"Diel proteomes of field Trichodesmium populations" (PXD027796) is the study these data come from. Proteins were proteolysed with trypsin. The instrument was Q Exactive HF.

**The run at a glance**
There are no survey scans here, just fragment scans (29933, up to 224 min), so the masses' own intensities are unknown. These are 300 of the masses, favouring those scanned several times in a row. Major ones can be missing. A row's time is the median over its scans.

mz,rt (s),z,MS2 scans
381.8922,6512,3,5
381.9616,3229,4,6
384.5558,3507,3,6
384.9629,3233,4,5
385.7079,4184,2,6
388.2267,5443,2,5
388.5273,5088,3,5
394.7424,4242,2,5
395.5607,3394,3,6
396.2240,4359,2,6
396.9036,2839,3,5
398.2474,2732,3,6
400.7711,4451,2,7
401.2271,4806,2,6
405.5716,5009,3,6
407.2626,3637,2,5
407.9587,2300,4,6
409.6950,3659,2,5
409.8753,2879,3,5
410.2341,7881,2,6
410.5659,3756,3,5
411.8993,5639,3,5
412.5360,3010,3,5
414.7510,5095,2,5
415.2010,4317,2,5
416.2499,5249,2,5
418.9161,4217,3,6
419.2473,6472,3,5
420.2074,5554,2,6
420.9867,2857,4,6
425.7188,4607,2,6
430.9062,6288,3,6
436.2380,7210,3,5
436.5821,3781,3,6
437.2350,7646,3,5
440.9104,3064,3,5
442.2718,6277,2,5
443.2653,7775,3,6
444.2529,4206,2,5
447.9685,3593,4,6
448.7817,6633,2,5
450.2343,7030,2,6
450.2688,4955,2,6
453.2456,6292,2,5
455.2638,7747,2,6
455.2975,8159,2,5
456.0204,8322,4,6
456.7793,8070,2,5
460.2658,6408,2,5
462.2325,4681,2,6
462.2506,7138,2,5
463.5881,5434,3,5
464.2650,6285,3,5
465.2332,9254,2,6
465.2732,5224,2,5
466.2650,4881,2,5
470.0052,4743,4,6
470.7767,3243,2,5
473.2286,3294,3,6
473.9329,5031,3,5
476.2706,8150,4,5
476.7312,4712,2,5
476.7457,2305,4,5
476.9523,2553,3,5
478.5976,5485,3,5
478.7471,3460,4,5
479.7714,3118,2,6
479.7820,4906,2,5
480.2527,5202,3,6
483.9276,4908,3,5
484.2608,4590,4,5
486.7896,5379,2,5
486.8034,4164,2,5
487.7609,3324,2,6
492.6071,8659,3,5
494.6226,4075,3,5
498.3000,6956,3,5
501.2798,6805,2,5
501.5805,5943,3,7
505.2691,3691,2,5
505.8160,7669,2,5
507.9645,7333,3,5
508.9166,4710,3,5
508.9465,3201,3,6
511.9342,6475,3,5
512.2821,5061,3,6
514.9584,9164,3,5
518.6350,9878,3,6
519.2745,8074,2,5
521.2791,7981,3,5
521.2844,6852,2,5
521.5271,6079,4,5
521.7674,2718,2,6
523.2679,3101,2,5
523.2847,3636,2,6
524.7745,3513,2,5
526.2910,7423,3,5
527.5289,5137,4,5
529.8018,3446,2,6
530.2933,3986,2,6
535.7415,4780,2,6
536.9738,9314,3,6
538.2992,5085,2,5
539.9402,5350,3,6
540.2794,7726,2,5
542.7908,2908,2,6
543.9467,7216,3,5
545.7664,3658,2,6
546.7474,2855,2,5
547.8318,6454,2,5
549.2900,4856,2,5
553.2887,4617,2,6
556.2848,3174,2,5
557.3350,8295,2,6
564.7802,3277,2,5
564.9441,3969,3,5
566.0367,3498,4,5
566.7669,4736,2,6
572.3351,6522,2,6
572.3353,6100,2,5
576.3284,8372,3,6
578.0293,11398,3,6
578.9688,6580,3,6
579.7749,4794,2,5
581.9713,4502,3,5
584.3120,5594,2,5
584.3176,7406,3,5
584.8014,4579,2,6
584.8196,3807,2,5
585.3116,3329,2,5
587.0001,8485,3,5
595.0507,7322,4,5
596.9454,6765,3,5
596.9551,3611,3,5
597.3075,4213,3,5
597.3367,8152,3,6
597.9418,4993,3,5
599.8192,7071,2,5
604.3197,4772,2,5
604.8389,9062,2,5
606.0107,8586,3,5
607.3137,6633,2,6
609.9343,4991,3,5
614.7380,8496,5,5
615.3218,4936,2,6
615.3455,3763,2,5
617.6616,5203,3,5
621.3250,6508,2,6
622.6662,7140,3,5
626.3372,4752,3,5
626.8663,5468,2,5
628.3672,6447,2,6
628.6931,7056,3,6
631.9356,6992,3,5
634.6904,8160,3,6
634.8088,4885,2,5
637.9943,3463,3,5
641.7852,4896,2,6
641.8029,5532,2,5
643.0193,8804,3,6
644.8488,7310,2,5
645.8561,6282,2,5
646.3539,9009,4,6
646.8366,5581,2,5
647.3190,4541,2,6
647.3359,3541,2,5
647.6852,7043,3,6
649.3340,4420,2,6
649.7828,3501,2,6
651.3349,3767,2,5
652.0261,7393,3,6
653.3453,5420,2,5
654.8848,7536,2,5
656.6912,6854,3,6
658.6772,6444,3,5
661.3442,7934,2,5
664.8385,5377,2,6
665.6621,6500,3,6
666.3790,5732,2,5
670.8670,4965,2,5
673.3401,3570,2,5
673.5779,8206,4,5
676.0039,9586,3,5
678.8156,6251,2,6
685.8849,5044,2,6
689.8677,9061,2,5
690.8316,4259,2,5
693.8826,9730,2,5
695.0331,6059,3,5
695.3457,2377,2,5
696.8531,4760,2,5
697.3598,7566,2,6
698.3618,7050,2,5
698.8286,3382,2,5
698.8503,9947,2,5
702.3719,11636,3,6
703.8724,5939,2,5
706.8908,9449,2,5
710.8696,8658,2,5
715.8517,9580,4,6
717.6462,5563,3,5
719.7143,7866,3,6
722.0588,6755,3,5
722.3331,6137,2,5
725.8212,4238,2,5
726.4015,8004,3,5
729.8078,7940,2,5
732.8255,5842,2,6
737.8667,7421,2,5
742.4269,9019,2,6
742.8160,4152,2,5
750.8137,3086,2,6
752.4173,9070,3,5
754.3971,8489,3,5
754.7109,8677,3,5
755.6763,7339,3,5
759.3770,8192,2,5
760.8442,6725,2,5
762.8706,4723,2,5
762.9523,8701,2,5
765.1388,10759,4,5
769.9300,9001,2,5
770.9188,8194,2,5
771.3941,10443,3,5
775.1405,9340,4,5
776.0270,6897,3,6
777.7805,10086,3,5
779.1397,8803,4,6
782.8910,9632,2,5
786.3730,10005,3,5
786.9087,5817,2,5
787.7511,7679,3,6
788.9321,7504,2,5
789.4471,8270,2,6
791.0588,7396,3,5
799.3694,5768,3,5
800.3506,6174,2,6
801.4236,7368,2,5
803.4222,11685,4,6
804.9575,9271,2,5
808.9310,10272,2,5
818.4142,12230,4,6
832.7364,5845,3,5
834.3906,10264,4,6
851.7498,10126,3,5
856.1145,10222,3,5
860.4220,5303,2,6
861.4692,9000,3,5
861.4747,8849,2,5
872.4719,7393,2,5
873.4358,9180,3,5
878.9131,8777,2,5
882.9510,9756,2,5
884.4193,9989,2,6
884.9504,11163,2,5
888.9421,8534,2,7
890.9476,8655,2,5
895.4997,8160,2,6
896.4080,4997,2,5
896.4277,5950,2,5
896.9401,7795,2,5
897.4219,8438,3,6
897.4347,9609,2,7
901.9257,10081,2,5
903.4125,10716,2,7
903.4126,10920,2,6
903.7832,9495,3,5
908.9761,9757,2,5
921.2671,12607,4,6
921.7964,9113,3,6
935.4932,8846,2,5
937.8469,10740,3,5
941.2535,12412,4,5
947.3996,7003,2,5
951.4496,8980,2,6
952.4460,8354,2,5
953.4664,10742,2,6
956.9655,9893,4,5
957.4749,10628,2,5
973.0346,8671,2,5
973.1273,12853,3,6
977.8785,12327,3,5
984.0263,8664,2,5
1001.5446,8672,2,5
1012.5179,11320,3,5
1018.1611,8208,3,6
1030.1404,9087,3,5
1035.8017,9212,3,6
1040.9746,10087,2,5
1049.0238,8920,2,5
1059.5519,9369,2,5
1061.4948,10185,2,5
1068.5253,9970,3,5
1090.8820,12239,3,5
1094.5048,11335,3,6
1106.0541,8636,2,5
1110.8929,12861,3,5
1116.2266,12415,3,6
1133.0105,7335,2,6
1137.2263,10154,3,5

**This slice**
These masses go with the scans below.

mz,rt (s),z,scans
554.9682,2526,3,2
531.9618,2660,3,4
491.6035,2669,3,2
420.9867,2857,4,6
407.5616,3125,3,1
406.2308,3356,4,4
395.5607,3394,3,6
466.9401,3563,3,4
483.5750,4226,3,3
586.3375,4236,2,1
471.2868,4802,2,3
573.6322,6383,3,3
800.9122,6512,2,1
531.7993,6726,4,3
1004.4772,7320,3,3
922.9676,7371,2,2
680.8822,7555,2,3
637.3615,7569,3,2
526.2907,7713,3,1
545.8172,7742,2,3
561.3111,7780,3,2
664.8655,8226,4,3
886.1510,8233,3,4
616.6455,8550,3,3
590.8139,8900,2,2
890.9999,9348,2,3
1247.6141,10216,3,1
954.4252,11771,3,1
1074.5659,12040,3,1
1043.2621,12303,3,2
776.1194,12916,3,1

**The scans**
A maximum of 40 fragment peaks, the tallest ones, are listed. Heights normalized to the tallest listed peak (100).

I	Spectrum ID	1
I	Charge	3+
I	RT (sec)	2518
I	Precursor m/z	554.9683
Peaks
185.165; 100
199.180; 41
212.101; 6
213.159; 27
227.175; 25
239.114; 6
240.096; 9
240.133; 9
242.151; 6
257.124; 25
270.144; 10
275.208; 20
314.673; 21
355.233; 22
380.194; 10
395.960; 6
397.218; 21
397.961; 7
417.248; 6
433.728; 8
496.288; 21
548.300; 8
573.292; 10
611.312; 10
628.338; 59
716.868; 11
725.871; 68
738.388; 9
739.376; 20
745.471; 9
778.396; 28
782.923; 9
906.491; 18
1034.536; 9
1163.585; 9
Assignment: VISSIEQKTEGSEKK [very high, 99%]
Peak annotations: 185.17 a2; 213.16 b2; 275.21 y2; 548.30 y5; 573.29 y10-H2O++; 716.87 y13-H2O++; 725.87 y13++; 778.40 y7; 906.49 y8; 1034.54 y9; 1163.59 y10

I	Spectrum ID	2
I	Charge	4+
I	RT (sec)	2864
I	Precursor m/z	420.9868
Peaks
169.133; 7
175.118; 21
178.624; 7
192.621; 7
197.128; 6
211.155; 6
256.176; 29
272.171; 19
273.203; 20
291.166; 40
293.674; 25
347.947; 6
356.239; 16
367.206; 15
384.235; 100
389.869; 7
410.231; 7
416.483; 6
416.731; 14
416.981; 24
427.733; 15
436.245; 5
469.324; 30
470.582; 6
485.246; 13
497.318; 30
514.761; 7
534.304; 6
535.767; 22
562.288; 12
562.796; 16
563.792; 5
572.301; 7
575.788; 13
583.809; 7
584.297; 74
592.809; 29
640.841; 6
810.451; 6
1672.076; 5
Assignment: RVQLPTDRETGRPR [very high, 99%]
Peak annotations: 175.12 y1; 192.62 b3++; 256.18 b2; 272.17 y2; 291.17 y7+++; 293.67 y5++; 356.24 a3; 367.21 b3-NH3; 384.24 b3; 416.48 parent-H2O++++; 416.73 parent-NH3++++; 416.98 parent-NH3++++ isotope; 427.73 y7-NH3++; 436.25 y7++; 469.32 a4; 485.25 y8-NH3++; 497.32 b4; 535.77 y9-NH3++; 583.81 y10-H2O++; 584.30 y10-NH3++; 592.81 y10++; 640.84 y11-NH3++; 810.45 b7

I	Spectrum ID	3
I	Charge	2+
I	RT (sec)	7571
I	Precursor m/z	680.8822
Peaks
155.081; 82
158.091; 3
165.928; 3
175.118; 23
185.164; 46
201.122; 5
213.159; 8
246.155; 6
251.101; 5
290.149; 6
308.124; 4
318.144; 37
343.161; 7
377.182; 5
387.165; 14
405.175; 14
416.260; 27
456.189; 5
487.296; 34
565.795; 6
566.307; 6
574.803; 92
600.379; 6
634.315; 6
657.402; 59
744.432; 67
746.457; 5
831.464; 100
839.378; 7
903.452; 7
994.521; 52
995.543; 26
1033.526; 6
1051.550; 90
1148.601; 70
Assignment: LVPGYSSGLAGIAR [very high, 99%]
Peak annotations: 155.08 internal PG; 158.09 y1-NH3; 175.12 y1; 185.16 a2; 213.16 b2; 246.16 y2; 251.10 internal YS; 308.12 internal GYS; 318.14 internal PGY; 405.18 internal PGYS; 416.26 y4; 487.30 y5; 565.80 y12-H2O++; 574.80 y12++; 600.38 y6; 657.40 y7; 744.43 y8; 831.46 y9; 994.52 y10; 1051.55 y11; 1148.60 y12

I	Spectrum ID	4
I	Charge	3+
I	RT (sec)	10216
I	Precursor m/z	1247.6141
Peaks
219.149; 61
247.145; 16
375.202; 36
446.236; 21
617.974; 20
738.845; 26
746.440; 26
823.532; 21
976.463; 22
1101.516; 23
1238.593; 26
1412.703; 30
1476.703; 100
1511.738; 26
Assignment: FVQAGSEVSALLGRM[Oxidation]PSAVGYQPTLGTEM[Oxidation]GELQER [low, 60%]
Peak annotations: 219.15 a2; 247.15 b2; 375.20 b3; 446.24 b4; 738.85 y13++; 976.46 b10; 1476.70 y13; 1511.74 y28++

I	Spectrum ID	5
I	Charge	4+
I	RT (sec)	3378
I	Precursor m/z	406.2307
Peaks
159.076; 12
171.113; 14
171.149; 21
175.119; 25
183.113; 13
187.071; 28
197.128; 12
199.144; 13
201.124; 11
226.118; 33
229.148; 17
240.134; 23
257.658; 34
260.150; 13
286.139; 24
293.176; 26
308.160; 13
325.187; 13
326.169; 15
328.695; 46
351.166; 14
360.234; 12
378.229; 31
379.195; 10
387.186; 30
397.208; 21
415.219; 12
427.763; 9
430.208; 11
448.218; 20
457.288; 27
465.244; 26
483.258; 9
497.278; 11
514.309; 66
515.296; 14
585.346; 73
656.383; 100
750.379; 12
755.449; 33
Assignment: unknown

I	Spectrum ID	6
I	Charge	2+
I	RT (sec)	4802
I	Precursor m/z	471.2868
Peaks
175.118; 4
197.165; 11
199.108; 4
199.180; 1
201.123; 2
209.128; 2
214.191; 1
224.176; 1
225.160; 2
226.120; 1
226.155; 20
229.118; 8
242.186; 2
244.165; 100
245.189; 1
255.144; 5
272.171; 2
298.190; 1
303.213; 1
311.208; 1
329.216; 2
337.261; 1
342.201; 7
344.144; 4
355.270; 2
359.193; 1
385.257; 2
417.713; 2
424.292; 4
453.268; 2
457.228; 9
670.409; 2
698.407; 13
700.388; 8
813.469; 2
Assignment: KILDLDPK [moderate, 75%]
Peak annotations: 201.12 internal LD-CO; 214.19 a2; 224.18 b2-H2O; 225.16 b2-NH3; 226.16 y2-H2O; 229.12 internal LD; 242.19 b2; 244.17 y2; 337.26 b3-H2O; 342.20 internal ILD; 344.14 internal DLD; 355.27 b3; 359.19 y3; 453.27 b4-NH3; 457.23 internal LDLD; 670.41 a6; 698.41 b6; 700.39 y6; 813.47 y7

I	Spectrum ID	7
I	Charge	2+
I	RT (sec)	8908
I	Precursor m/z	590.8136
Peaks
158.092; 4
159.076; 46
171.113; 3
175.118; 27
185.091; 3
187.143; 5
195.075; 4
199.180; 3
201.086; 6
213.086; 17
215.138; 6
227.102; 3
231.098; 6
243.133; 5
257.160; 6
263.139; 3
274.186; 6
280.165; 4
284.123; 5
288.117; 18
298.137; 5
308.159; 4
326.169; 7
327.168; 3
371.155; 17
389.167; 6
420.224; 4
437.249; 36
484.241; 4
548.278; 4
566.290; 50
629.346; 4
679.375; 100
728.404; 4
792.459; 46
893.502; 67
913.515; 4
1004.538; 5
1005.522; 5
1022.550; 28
Assignment: no reliable match

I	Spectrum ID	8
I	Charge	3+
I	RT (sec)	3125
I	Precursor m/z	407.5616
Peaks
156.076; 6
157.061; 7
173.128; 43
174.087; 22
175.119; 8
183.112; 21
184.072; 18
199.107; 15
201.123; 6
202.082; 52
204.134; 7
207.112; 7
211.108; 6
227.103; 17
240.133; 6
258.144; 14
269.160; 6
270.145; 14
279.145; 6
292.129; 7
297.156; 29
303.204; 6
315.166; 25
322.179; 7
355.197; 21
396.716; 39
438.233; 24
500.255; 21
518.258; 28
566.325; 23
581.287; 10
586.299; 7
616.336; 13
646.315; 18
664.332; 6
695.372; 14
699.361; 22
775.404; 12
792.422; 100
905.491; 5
Assignment: LNSIPEKYQK picked at isotope +1 [very high, 99%]
Peak annotations: 211.11 b2-NH3; 258.14 y2-NH3; 297.16 b3-H2O; 315.17 b3; 355.20 internal PEK; 396.72 y6++; 438.23 y3; 518.26 internal PEKY; 566.33 y4; 646.32 internal PEKYQ; 695.37 y5; 775.40 y6-NH3; 792.42 y6

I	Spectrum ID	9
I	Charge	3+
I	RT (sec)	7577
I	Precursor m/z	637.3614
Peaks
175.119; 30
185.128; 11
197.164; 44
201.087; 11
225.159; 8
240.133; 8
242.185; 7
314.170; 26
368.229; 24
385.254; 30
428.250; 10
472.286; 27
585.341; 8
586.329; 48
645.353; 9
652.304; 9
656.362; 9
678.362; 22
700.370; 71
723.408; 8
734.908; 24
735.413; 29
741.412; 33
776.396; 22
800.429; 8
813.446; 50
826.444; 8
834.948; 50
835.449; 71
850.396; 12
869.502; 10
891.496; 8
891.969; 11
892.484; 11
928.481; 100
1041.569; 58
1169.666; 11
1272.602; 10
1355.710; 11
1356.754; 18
Assignment: KLGE[Methyl]IGEKLDLNNSPLR [high, 85%]
Peak annotations: 175.12 y1; 201.09 internal GE[Methyl]; 225.16 b2-NH3; 242.19 b2; 314.17 internal LGE[Methyl]; 368.23 y3-NH3; 385.25 y3; 428.25 internal IGEK; 472.29 y4; 585.34 y10++; 586.33 y5; 678.36 y12++; 700.37 y6; 723.41 b7-H2O; 734.91 y13++; 735.41 y13++ isotope; 741.41 b7; 813.45 y7; 826.44 y15-NH3++; 834.95 y15++; 835.45 y15++ isotope; 869.50 b8; 891.50 y16++; 928.48 y8; 1041.57 y9; 1169.67 y10; 1355.71 y12

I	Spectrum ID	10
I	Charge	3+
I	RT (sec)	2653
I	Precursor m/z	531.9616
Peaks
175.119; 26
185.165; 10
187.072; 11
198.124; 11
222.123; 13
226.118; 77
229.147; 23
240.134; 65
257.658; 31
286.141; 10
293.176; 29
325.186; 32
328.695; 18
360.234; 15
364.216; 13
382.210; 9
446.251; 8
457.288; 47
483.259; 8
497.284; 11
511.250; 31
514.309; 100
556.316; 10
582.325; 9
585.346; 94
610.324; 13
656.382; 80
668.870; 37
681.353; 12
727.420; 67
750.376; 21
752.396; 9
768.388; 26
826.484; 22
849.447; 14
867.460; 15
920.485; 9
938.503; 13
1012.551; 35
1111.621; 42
Assignment: EKPQVGEVAAAGPGKR [very high, 99%]
Peak annotations: 175.12 y1; 187.07 internal GE; 198.12 internal PQ-CO; 226.12 internal PQ; 229.15 y4++; 240.13 b2-H2O; 257.66 y5++; 286.14 internal VGE; 293.18 y6++; 325.19 internal PQV; 328.70 y7++; 360.23 y3; 364.22 y8++; 382.21 internal PQVG; 446.25 y14+++; 457.29 y4; 483.26 b4; 497.28 y5-NH3; 511.25 internal PQVGE; 514.31 y5; 556.32 y12++; 582.33 b5; 585.35 y6; 656.38 y7; 668.87 y14++; 727.42 y8; 750.38 b7-H2O; 768.39 b7; 826.48 y9; 849.45 b8-H2O; 867.46 b8; 920.49 b9-H2O; 1012.55 y11; 1111.62 y12

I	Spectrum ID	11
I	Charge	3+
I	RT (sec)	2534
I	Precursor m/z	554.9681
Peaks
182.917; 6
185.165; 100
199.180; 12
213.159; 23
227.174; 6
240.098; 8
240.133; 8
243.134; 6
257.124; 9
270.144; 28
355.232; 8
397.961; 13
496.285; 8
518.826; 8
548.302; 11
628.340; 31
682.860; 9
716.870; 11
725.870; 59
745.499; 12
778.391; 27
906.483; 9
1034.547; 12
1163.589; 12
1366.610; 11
The same precursor as scan 1 and at about the same time. The peaks in common include scan 1's b2, y5, y7, y8, y9, y10 and y13++.
Assignment: VISSIEQKTEGSEKK [high, 90%]
Peak annotations: 185.17 a2; 213.16 b2; 243.13 internal IE; 548.30 y5; 716.87 y13-H2O++; 725.87 y13++; 778.39 y7; 906.48 y8; 1034.55 y9; 1163.59 y10

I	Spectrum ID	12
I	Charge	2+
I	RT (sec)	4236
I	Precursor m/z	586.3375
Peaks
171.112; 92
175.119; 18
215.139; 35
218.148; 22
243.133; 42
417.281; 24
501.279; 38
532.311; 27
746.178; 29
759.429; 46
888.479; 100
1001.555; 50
Assignment: unknown

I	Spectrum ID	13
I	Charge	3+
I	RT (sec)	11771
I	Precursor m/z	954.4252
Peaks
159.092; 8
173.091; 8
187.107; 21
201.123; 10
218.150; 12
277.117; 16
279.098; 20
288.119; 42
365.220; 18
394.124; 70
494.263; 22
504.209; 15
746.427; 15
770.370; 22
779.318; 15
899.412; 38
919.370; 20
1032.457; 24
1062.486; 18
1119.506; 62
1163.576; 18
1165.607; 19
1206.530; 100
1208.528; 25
Assignment: TADYAQEGTLIYDDVSGYEFEEFAK [very high, 99%]
Peak annotations: 173.09 b2; 187.11 internal VS; 201.12 y2-NH3; 218.15 y2; 277.12 internal EF; 279.10 internal DY; 288.12 b3; 365.22 y3; 394.12 internal YDD; 494.26 y4; 504.21 b5-H2O; 770.37 y6; 779.32 b7; 899.41 y7; 919.37 b9-H2O; 1032.46 b10-H2O; 1062.49 y8; 1119.51 y9; 1206.53 y10

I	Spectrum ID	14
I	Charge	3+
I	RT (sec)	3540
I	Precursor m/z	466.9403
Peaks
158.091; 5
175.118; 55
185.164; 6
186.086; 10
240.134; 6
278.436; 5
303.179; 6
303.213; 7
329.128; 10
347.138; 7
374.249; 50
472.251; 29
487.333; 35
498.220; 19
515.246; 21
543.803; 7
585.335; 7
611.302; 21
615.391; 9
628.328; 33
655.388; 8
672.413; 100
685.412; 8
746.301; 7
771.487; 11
Assignment: KEEQLVGQIAKR [very high, 99%]
Peak annotations: 158.09 y1-NH3; 175.12 y1; 186.09 internal GQ; 240.13 b2-H2O; 303.21 y2; 374.25 y3; 487.33 y4; 498.22 b4-NH3; 515.25 b4; 611.30 b5-NH3; 615.39 y5; 628.33 b5; 655.39 y6-NH3; 672.41 y6; 771.49 y7

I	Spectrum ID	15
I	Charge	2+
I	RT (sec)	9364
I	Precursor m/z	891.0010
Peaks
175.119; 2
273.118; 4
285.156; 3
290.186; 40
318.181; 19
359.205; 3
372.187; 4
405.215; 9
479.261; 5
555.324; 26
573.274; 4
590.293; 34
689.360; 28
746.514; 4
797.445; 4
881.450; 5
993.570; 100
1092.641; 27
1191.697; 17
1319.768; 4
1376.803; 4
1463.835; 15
Assignment: [Carbamidomethyl]-LFSGQVVPVIEPVSPR [moderate, 65%]
Peak annotations: 175.12 y1; 273.12 internal SGQ; 285.16 internal GQV; 290.19 a2; 318.18 b2; 359.21 y3; 372.19 internal SGQV; 405.22 b3; 555.32 y5; 573.27 b5-NH3; 590.29 b5; 689.36 b6; 797.45 y7; 993.57 y9; 1092.64 y10; 1191.70 y11; 1319.77 y12; 1376.80 y13; 1463.84 y14

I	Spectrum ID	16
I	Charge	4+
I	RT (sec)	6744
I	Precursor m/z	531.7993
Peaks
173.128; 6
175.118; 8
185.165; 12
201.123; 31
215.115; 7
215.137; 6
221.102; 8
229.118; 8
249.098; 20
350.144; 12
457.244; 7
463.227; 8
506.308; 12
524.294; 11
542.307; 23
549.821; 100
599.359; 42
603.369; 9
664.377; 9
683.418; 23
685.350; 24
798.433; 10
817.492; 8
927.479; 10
Assignment: KAD[Methyl]QIDLEVSTARPGVVVGR [very low, 25%] or KADQID[Methyl]LEVSTARPGVVVGR [very low, 5%] or K[Methyl]ADQIDLEVSTARPGVVVGR [very low, 5%]
The fragments leave the site open.
Peak annotations under the best match: 175.12 y1; 201.12 internal ID-CO; 215.12 y2-NH3; 229.12 internal ID; 457.24 b4; 506.31 y10++; 549.82 y11++; 599.36 y12++; 683.42 y7; 685.35 b6; 798.43 b7; 927.48 b8

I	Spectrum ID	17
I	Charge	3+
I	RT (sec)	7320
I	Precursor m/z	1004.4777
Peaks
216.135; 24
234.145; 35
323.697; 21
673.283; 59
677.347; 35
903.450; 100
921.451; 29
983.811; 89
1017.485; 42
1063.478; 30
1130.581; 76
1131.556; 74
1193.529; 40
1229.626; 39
Assignment: TREGNDLYNEMIESKVINPENLSESK picked at isotope +2 [low, 45%] or TREGNDLYN[Deamidated]EMIESKVINPENLSESK picked at isotope +1 [very low, 35%] or TREGNDLYNEMIESKVIN[Deamidated]PENLSESK picked at isotope +1 [very low, 10%]
The extra dalton could be deamidation or an isotope peak.
Peak annotations under the best match: 216.14 y2-H2O; 234.15 y2; 673.28 b6; 677.35 y6; 903.45 y8; 1017.49 y9; 1063.48 b9; 1130.58 y10; 1229.63 y11

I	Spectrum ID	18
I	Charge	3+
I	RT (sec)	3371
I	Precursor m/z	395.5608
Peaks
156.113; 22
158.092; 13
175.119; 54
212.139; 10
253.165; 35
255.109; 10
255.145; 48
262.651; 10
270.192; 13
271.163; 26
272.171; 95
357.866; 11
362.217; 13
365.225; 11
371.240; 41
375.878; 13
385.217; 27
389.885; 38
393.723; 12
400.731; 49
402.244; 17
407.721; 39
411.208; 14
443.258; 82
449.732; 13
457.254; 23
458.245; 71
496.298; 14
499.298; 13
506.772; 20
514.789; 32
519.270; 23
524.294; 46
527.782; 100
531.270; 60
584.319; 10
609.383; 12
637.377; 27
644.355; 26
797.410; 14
Assignment: IRDRLC[Carbamidomethyl]VPR [very high, 99%]
Peak annotations: 158.09 y1-NH3; 175.12 y1; 253.17 b2-NH3; 255.15 y2-NH3; 262.65 b4-NH3++; 270.19 b2; 271.16 b4++; 272.17 y2; 357.87 y8+++; 371.24 y3; 385.22 b3; 389.89 parent-NH3+++; 400.73 y6++; 407.72 b6++; 449.73 y7-NH3++; 457.25 b7++; 458.25 y7++; 524.29 b4-NH3; 527.78 y8-NH3++; 531.27 y4; 637.38 b5-NH3; 644.36 y5; 797.41 b6-NH3

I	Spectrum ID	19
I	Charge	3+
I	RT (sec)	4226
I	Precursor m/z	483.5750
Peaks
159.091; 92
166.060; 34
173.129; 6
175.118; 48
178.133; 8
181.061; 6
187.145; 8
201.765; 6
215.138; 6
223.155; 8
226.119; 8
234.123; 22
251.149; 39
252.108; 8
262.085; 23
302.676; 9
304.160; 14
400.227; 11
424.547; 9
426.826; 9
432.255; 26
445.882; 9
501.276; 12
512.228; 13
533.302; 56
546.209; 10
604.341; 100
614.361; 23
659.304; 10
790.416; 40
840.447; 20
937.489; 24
Assignment: IHNM[Oxidation]FWATKER [very high, 99%]
Peak annotations: 159.09 immonium W; 175.12 y1; 223.16 a2; 251.15 b2; 252.11 internal HN; 262.09 internal NM[Oxidation]; 302.68 y5++; 304.16 y2; 432.26 y3; 445.88 y10+++; 512.23 b4; 533.30 y4; 546.21 internal HNM[Oxidation]F; 604.34 y5; 659.30 b5; 790.42 y6; 937.49 y7

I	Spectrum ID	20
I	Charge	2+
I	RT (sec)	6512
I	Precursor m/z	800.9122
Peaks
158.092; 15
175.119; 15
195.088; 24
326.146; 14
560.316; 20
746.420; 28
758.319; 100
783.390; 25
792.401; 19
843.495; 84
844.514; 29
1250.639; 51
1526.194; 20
Assignment: GHRYEDVLASINAR [high, 90%]
Peak annotations: 158.09 y1-NH3; 175.12 y1; 195.09 b2; 560.32 y5; 758.32 b6; 792.40 parent-NH3++; 843.50 y8; 1250.64 y11

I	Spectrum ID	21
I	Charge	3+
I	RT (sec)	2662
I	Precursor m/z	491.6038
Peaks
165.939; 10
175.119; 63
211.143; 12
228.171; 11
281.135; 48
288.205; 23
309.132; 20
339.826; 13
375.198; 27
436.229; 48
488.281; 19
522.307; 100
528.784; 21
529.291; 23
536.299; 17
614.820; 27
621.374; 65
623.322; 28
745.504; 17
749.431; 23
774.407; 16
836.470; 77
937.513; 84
Assignment: VKGGGHTSQVYAIR [very high, 99%]
Peak annotations: 175.12 y1; 211.14 b2-NH3; 228.17 b2; 288.21 y2; 309.13 internal GGGH; 522.31 y4; 528.78 y9-H2O++; 536.30 b6; 621.37 y5; 623.32 y12++; 749.43 y6; 836.47 y7; 937.51 y8

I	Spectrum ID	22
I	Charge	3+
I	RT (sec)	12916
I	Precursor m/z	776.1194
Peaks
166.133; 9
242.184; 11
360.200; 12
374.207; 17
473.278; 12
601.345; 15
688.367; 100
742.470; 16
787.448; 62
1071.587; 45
Assignment: LKPYLLLAETLGNLVSQLAGGR [high, 90%]
Peak annotations: 242.18 b2; 360.20 y4; 374.21 internal PYL; 473.28 y5; 601.35 y6; 688.37 y7; 787.45 y8; 1071.59 y11

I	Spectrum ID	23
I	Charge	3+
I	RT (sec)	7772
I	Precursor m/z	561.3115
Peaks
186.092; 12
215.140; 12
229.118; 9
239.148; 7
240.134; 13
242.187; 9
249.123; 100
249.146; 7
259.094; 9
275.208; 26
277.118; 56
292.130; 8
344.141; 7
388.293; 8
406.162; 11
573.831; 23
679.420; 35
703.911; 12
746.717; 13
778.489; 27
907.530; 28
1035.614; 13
Assignment: FEEIQKEVSGFIKK [high, 95%]
Peak annotations: 229.12 internal EV; 242.19 internal IK; 249.12 a2; 259.09 internal EE; 275.21 y2; 277.12 b2; 292.13 internal SGF; 388.29 y3; 406.16 b3; 573.83 y10-NH3++; 679.42 y6; 778.49 y7; 907.53 y8; 1035.61 y9

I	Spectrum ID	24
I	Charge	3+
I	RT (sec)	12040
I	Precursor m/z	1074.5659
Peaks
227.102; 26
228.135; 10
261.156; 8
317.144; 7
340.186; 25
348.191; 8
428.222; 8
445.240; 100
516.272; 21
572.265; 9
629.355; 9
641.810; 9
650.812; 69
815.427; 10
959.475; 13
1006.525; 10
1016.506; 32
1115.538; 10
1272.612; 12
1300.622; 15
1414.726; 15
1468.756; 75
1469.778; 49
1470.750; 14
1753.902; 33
Assignment: DATRNQSGATLNAIAGVLPELIGGSADLAPSNK [high, 90%]
Peak annotations: 227.10 internal PE; 228.14 internal LN; 261.16 y2; 317.14 internal SGAT; 340.19 internal LPE; 348.19 y3; 428.22 y4-NH3; 445.24 y4; 516.27 y5; 629.36 y6; 641.81 b13-H2O++; 650.81 b13++; 815.43 y8; 959.48 y10; 1016.51 y11; 1115.54 b11; 1300.62 b13; 1468.76 y15; 1753.90 b18

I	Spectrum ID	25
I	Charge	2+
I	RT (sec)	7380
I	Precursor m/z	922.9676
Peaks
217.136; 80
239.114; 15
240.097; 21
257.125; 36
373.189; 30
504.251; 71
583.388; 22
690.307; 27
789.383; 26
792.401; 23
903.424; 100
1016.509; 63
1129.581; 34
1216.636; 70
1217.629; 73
Assignment: MIQQQSLLNVADNSGAR [moderate, 75%] or MIQQQSILNVADNSGAR [very low, 25%]
These differ only by I and L, which have the same mass.
Peak annotations under the best match: 217.14 a2; 257.13 internal QQ; 373.19 b3; 504.25 y5; 789.38 y8; 903.42 y9; 1016.51 y10

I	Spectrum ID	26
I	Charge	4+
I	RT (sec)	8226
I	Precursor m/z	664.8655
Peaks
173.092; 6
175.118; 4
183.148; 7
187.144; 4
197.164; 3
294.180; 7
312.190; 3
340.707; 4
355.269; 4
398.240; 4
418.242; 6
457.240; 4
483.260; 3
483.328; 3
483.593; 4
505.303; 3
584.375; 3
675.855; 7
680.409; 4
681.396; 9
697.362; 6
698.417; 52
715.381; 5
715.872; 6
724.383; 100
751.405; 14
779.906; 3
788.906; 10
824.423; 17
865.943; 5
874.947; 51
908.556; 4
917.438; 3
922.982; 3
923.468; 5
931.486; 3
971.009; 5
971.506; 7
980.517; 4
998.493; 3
Assignment: no reliable match

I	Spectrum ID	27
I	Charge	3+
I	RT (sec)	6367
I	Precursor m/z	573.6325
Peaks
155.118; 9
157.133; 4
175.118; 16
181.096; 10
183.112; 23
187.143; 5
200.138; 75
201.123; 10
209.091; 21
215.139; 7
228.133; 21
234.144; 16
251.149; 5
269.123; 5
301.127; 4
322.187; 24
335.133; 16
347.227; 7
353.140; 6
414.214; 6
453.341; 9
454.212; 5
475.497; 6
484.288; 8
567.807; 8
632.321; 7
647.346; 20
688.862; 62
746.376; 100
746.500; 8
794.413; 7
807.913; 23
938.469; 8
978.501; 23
Assignment: no confident match

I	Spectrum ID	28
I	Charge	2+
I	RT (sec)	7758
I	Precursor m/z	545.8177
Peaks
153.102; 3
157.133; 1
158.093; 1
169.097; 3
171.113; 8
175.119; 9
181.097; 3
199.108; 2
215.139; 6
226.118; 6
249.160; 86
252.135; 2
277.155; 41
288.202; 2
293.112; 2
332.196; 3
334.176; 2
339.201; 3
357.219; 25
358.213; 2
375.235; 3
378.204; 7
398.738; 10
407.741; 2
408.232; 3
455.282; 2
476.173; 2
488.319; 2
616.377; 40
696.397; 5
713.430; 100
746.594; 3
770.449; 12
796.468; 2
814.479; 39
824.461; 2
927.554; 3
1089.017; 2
Assignment: unidentified

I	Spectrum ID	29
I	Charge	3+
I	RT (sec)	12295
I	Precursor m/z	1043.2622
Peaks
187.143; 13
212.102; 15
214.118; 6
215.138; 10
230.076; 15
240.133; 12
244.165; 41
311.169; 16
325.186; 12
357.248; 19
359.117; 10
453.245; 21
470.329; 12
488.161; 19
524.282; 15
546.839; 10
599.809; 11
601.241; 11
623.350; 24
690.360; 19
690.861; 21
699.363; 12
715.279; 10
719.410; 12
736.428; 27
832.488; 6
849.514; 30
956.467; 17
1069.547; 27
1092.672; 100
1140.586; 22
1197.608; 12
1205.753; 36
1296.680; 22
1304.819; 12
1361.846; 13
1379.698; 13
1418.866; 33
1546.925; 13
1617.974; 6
Assignment: no peptide assigned

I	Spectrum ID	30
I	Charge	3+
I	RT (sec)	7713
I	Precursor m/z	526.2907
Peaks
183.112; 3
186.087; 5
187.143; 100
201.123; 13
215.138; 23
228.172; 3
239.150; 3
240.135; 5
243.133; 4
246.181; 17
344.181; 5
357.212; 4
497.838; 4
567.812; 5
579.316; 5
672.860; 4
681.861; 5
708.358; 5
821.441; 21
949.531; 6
Assignment: TIEVGQKLQ[Deamidated]GFEVK [very high, 99%]
Peak annotations: 186.09 internal GQ; 187.14 a2; 215.14 b2; 228.17 y2-H2O; 243.13 internal IE; 246.18 y2; 344.18 b3; 357.21 y3-H2O; 567.81 y10++; 579.32 y5; 672.86 y12-H2O++; 681.86 y12++; 708.36 y6; 821.44 y7; 949.53 y8

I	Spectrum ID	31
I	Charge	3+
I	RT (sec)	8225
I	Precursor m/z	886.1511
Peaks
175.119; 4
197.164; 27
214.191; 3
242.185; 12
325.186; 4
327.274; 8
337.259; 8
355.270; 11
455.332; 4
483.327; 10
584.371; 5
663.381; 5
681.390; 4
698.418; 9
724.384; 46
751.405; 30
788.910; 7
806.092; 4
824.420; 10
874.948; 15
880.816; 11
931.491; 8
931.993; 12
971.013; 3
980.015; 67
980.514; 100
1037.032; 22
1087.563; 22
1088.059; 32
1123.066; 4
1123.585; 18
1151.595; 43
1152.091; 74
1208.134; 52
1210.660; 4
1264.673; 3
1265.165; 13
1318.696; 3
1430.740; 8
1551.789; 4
Assignment: not identified

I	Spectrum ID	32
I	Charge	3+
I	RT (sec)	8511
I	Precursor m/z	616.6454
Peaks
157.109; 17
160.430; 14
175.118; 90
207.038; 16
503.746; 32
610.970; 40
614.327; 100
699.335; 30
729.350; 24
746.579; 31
Assignment: RYAAC[Carbamidomethyl]IRDLDYYLR [high, 90%]
Peak annotations: 157.11 y1-H2O; 175.12 y1; 503.75 b8++; 610.97 parent-NH3+++; 614.33 y4; 699.34 b11++; 729.35 y5

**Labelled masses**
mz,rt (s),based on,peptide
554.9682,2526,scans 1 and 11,VISSIEQKTEGSEKK
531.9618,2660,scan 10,EKPQVGEVAAAGPGKR
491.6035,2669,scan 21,VKGGGHTSQVYAIR
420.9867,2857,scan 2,RVQLPTDRETGRPR
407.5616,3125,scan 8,LNSIPEKYQK picked at isotope +1
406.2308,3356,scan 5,unknown
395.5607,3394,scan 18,IRDRLC[Carbamidomethyl]VPR
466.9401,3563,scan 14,KEEQLVGQIAKR
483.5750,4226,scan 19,IHNM[Oxidation]FWATKER
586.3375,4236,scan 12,unknown
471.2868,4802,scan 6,KILDLDPK (uncertain)
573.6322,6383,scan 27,unknown
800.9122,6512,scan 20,GHRYEDVLASINAR
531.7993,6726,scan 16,KAD[Methyl]QIDLEVSTARPGVVVGR (only a guess)
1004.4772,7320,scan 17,TREGNDLYNEMIESKVINPENLSESK picked at isotope +2 (uncertain)
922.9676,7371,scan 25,MIQQQSLLNVADNSGAR (I or L uncertain)
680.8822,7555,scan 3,LVPGYSSGLAGIAR
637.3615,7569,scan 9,KLGE[Methyl]IGEKLDLNNSPLR
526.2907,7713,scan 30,TIEVGQKLQ[Deamidated]GFEVK
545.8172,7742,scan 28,unknown
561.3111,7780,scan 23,FEEIQKEVSGFIKK
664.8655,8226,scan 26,unknown
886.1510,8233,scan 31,unknown
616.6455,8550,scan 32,RYAAC[Carbamidomethyl]IRDLDYYLR
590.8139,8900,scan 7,unknown
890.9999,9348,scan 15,[Carbamidomethyl]-LFSGQVVPVIEPVSPR (uncertain)
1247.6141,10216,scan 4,FVQAGSEVSALLGRM[Oxidation]PSAVGYQPTLGTEM[Oxidation]GELQER (uncertain)
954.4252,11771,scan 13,TADYAQEGTLIYDDVSGYEFEEFAK
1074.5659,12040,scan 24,DATRNQSGATLNAIAGVLPELIGGSADLAPSNK
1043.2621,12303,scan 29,unknown
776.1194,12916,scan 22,LKPYLLLAETLGNLVSQLAGGR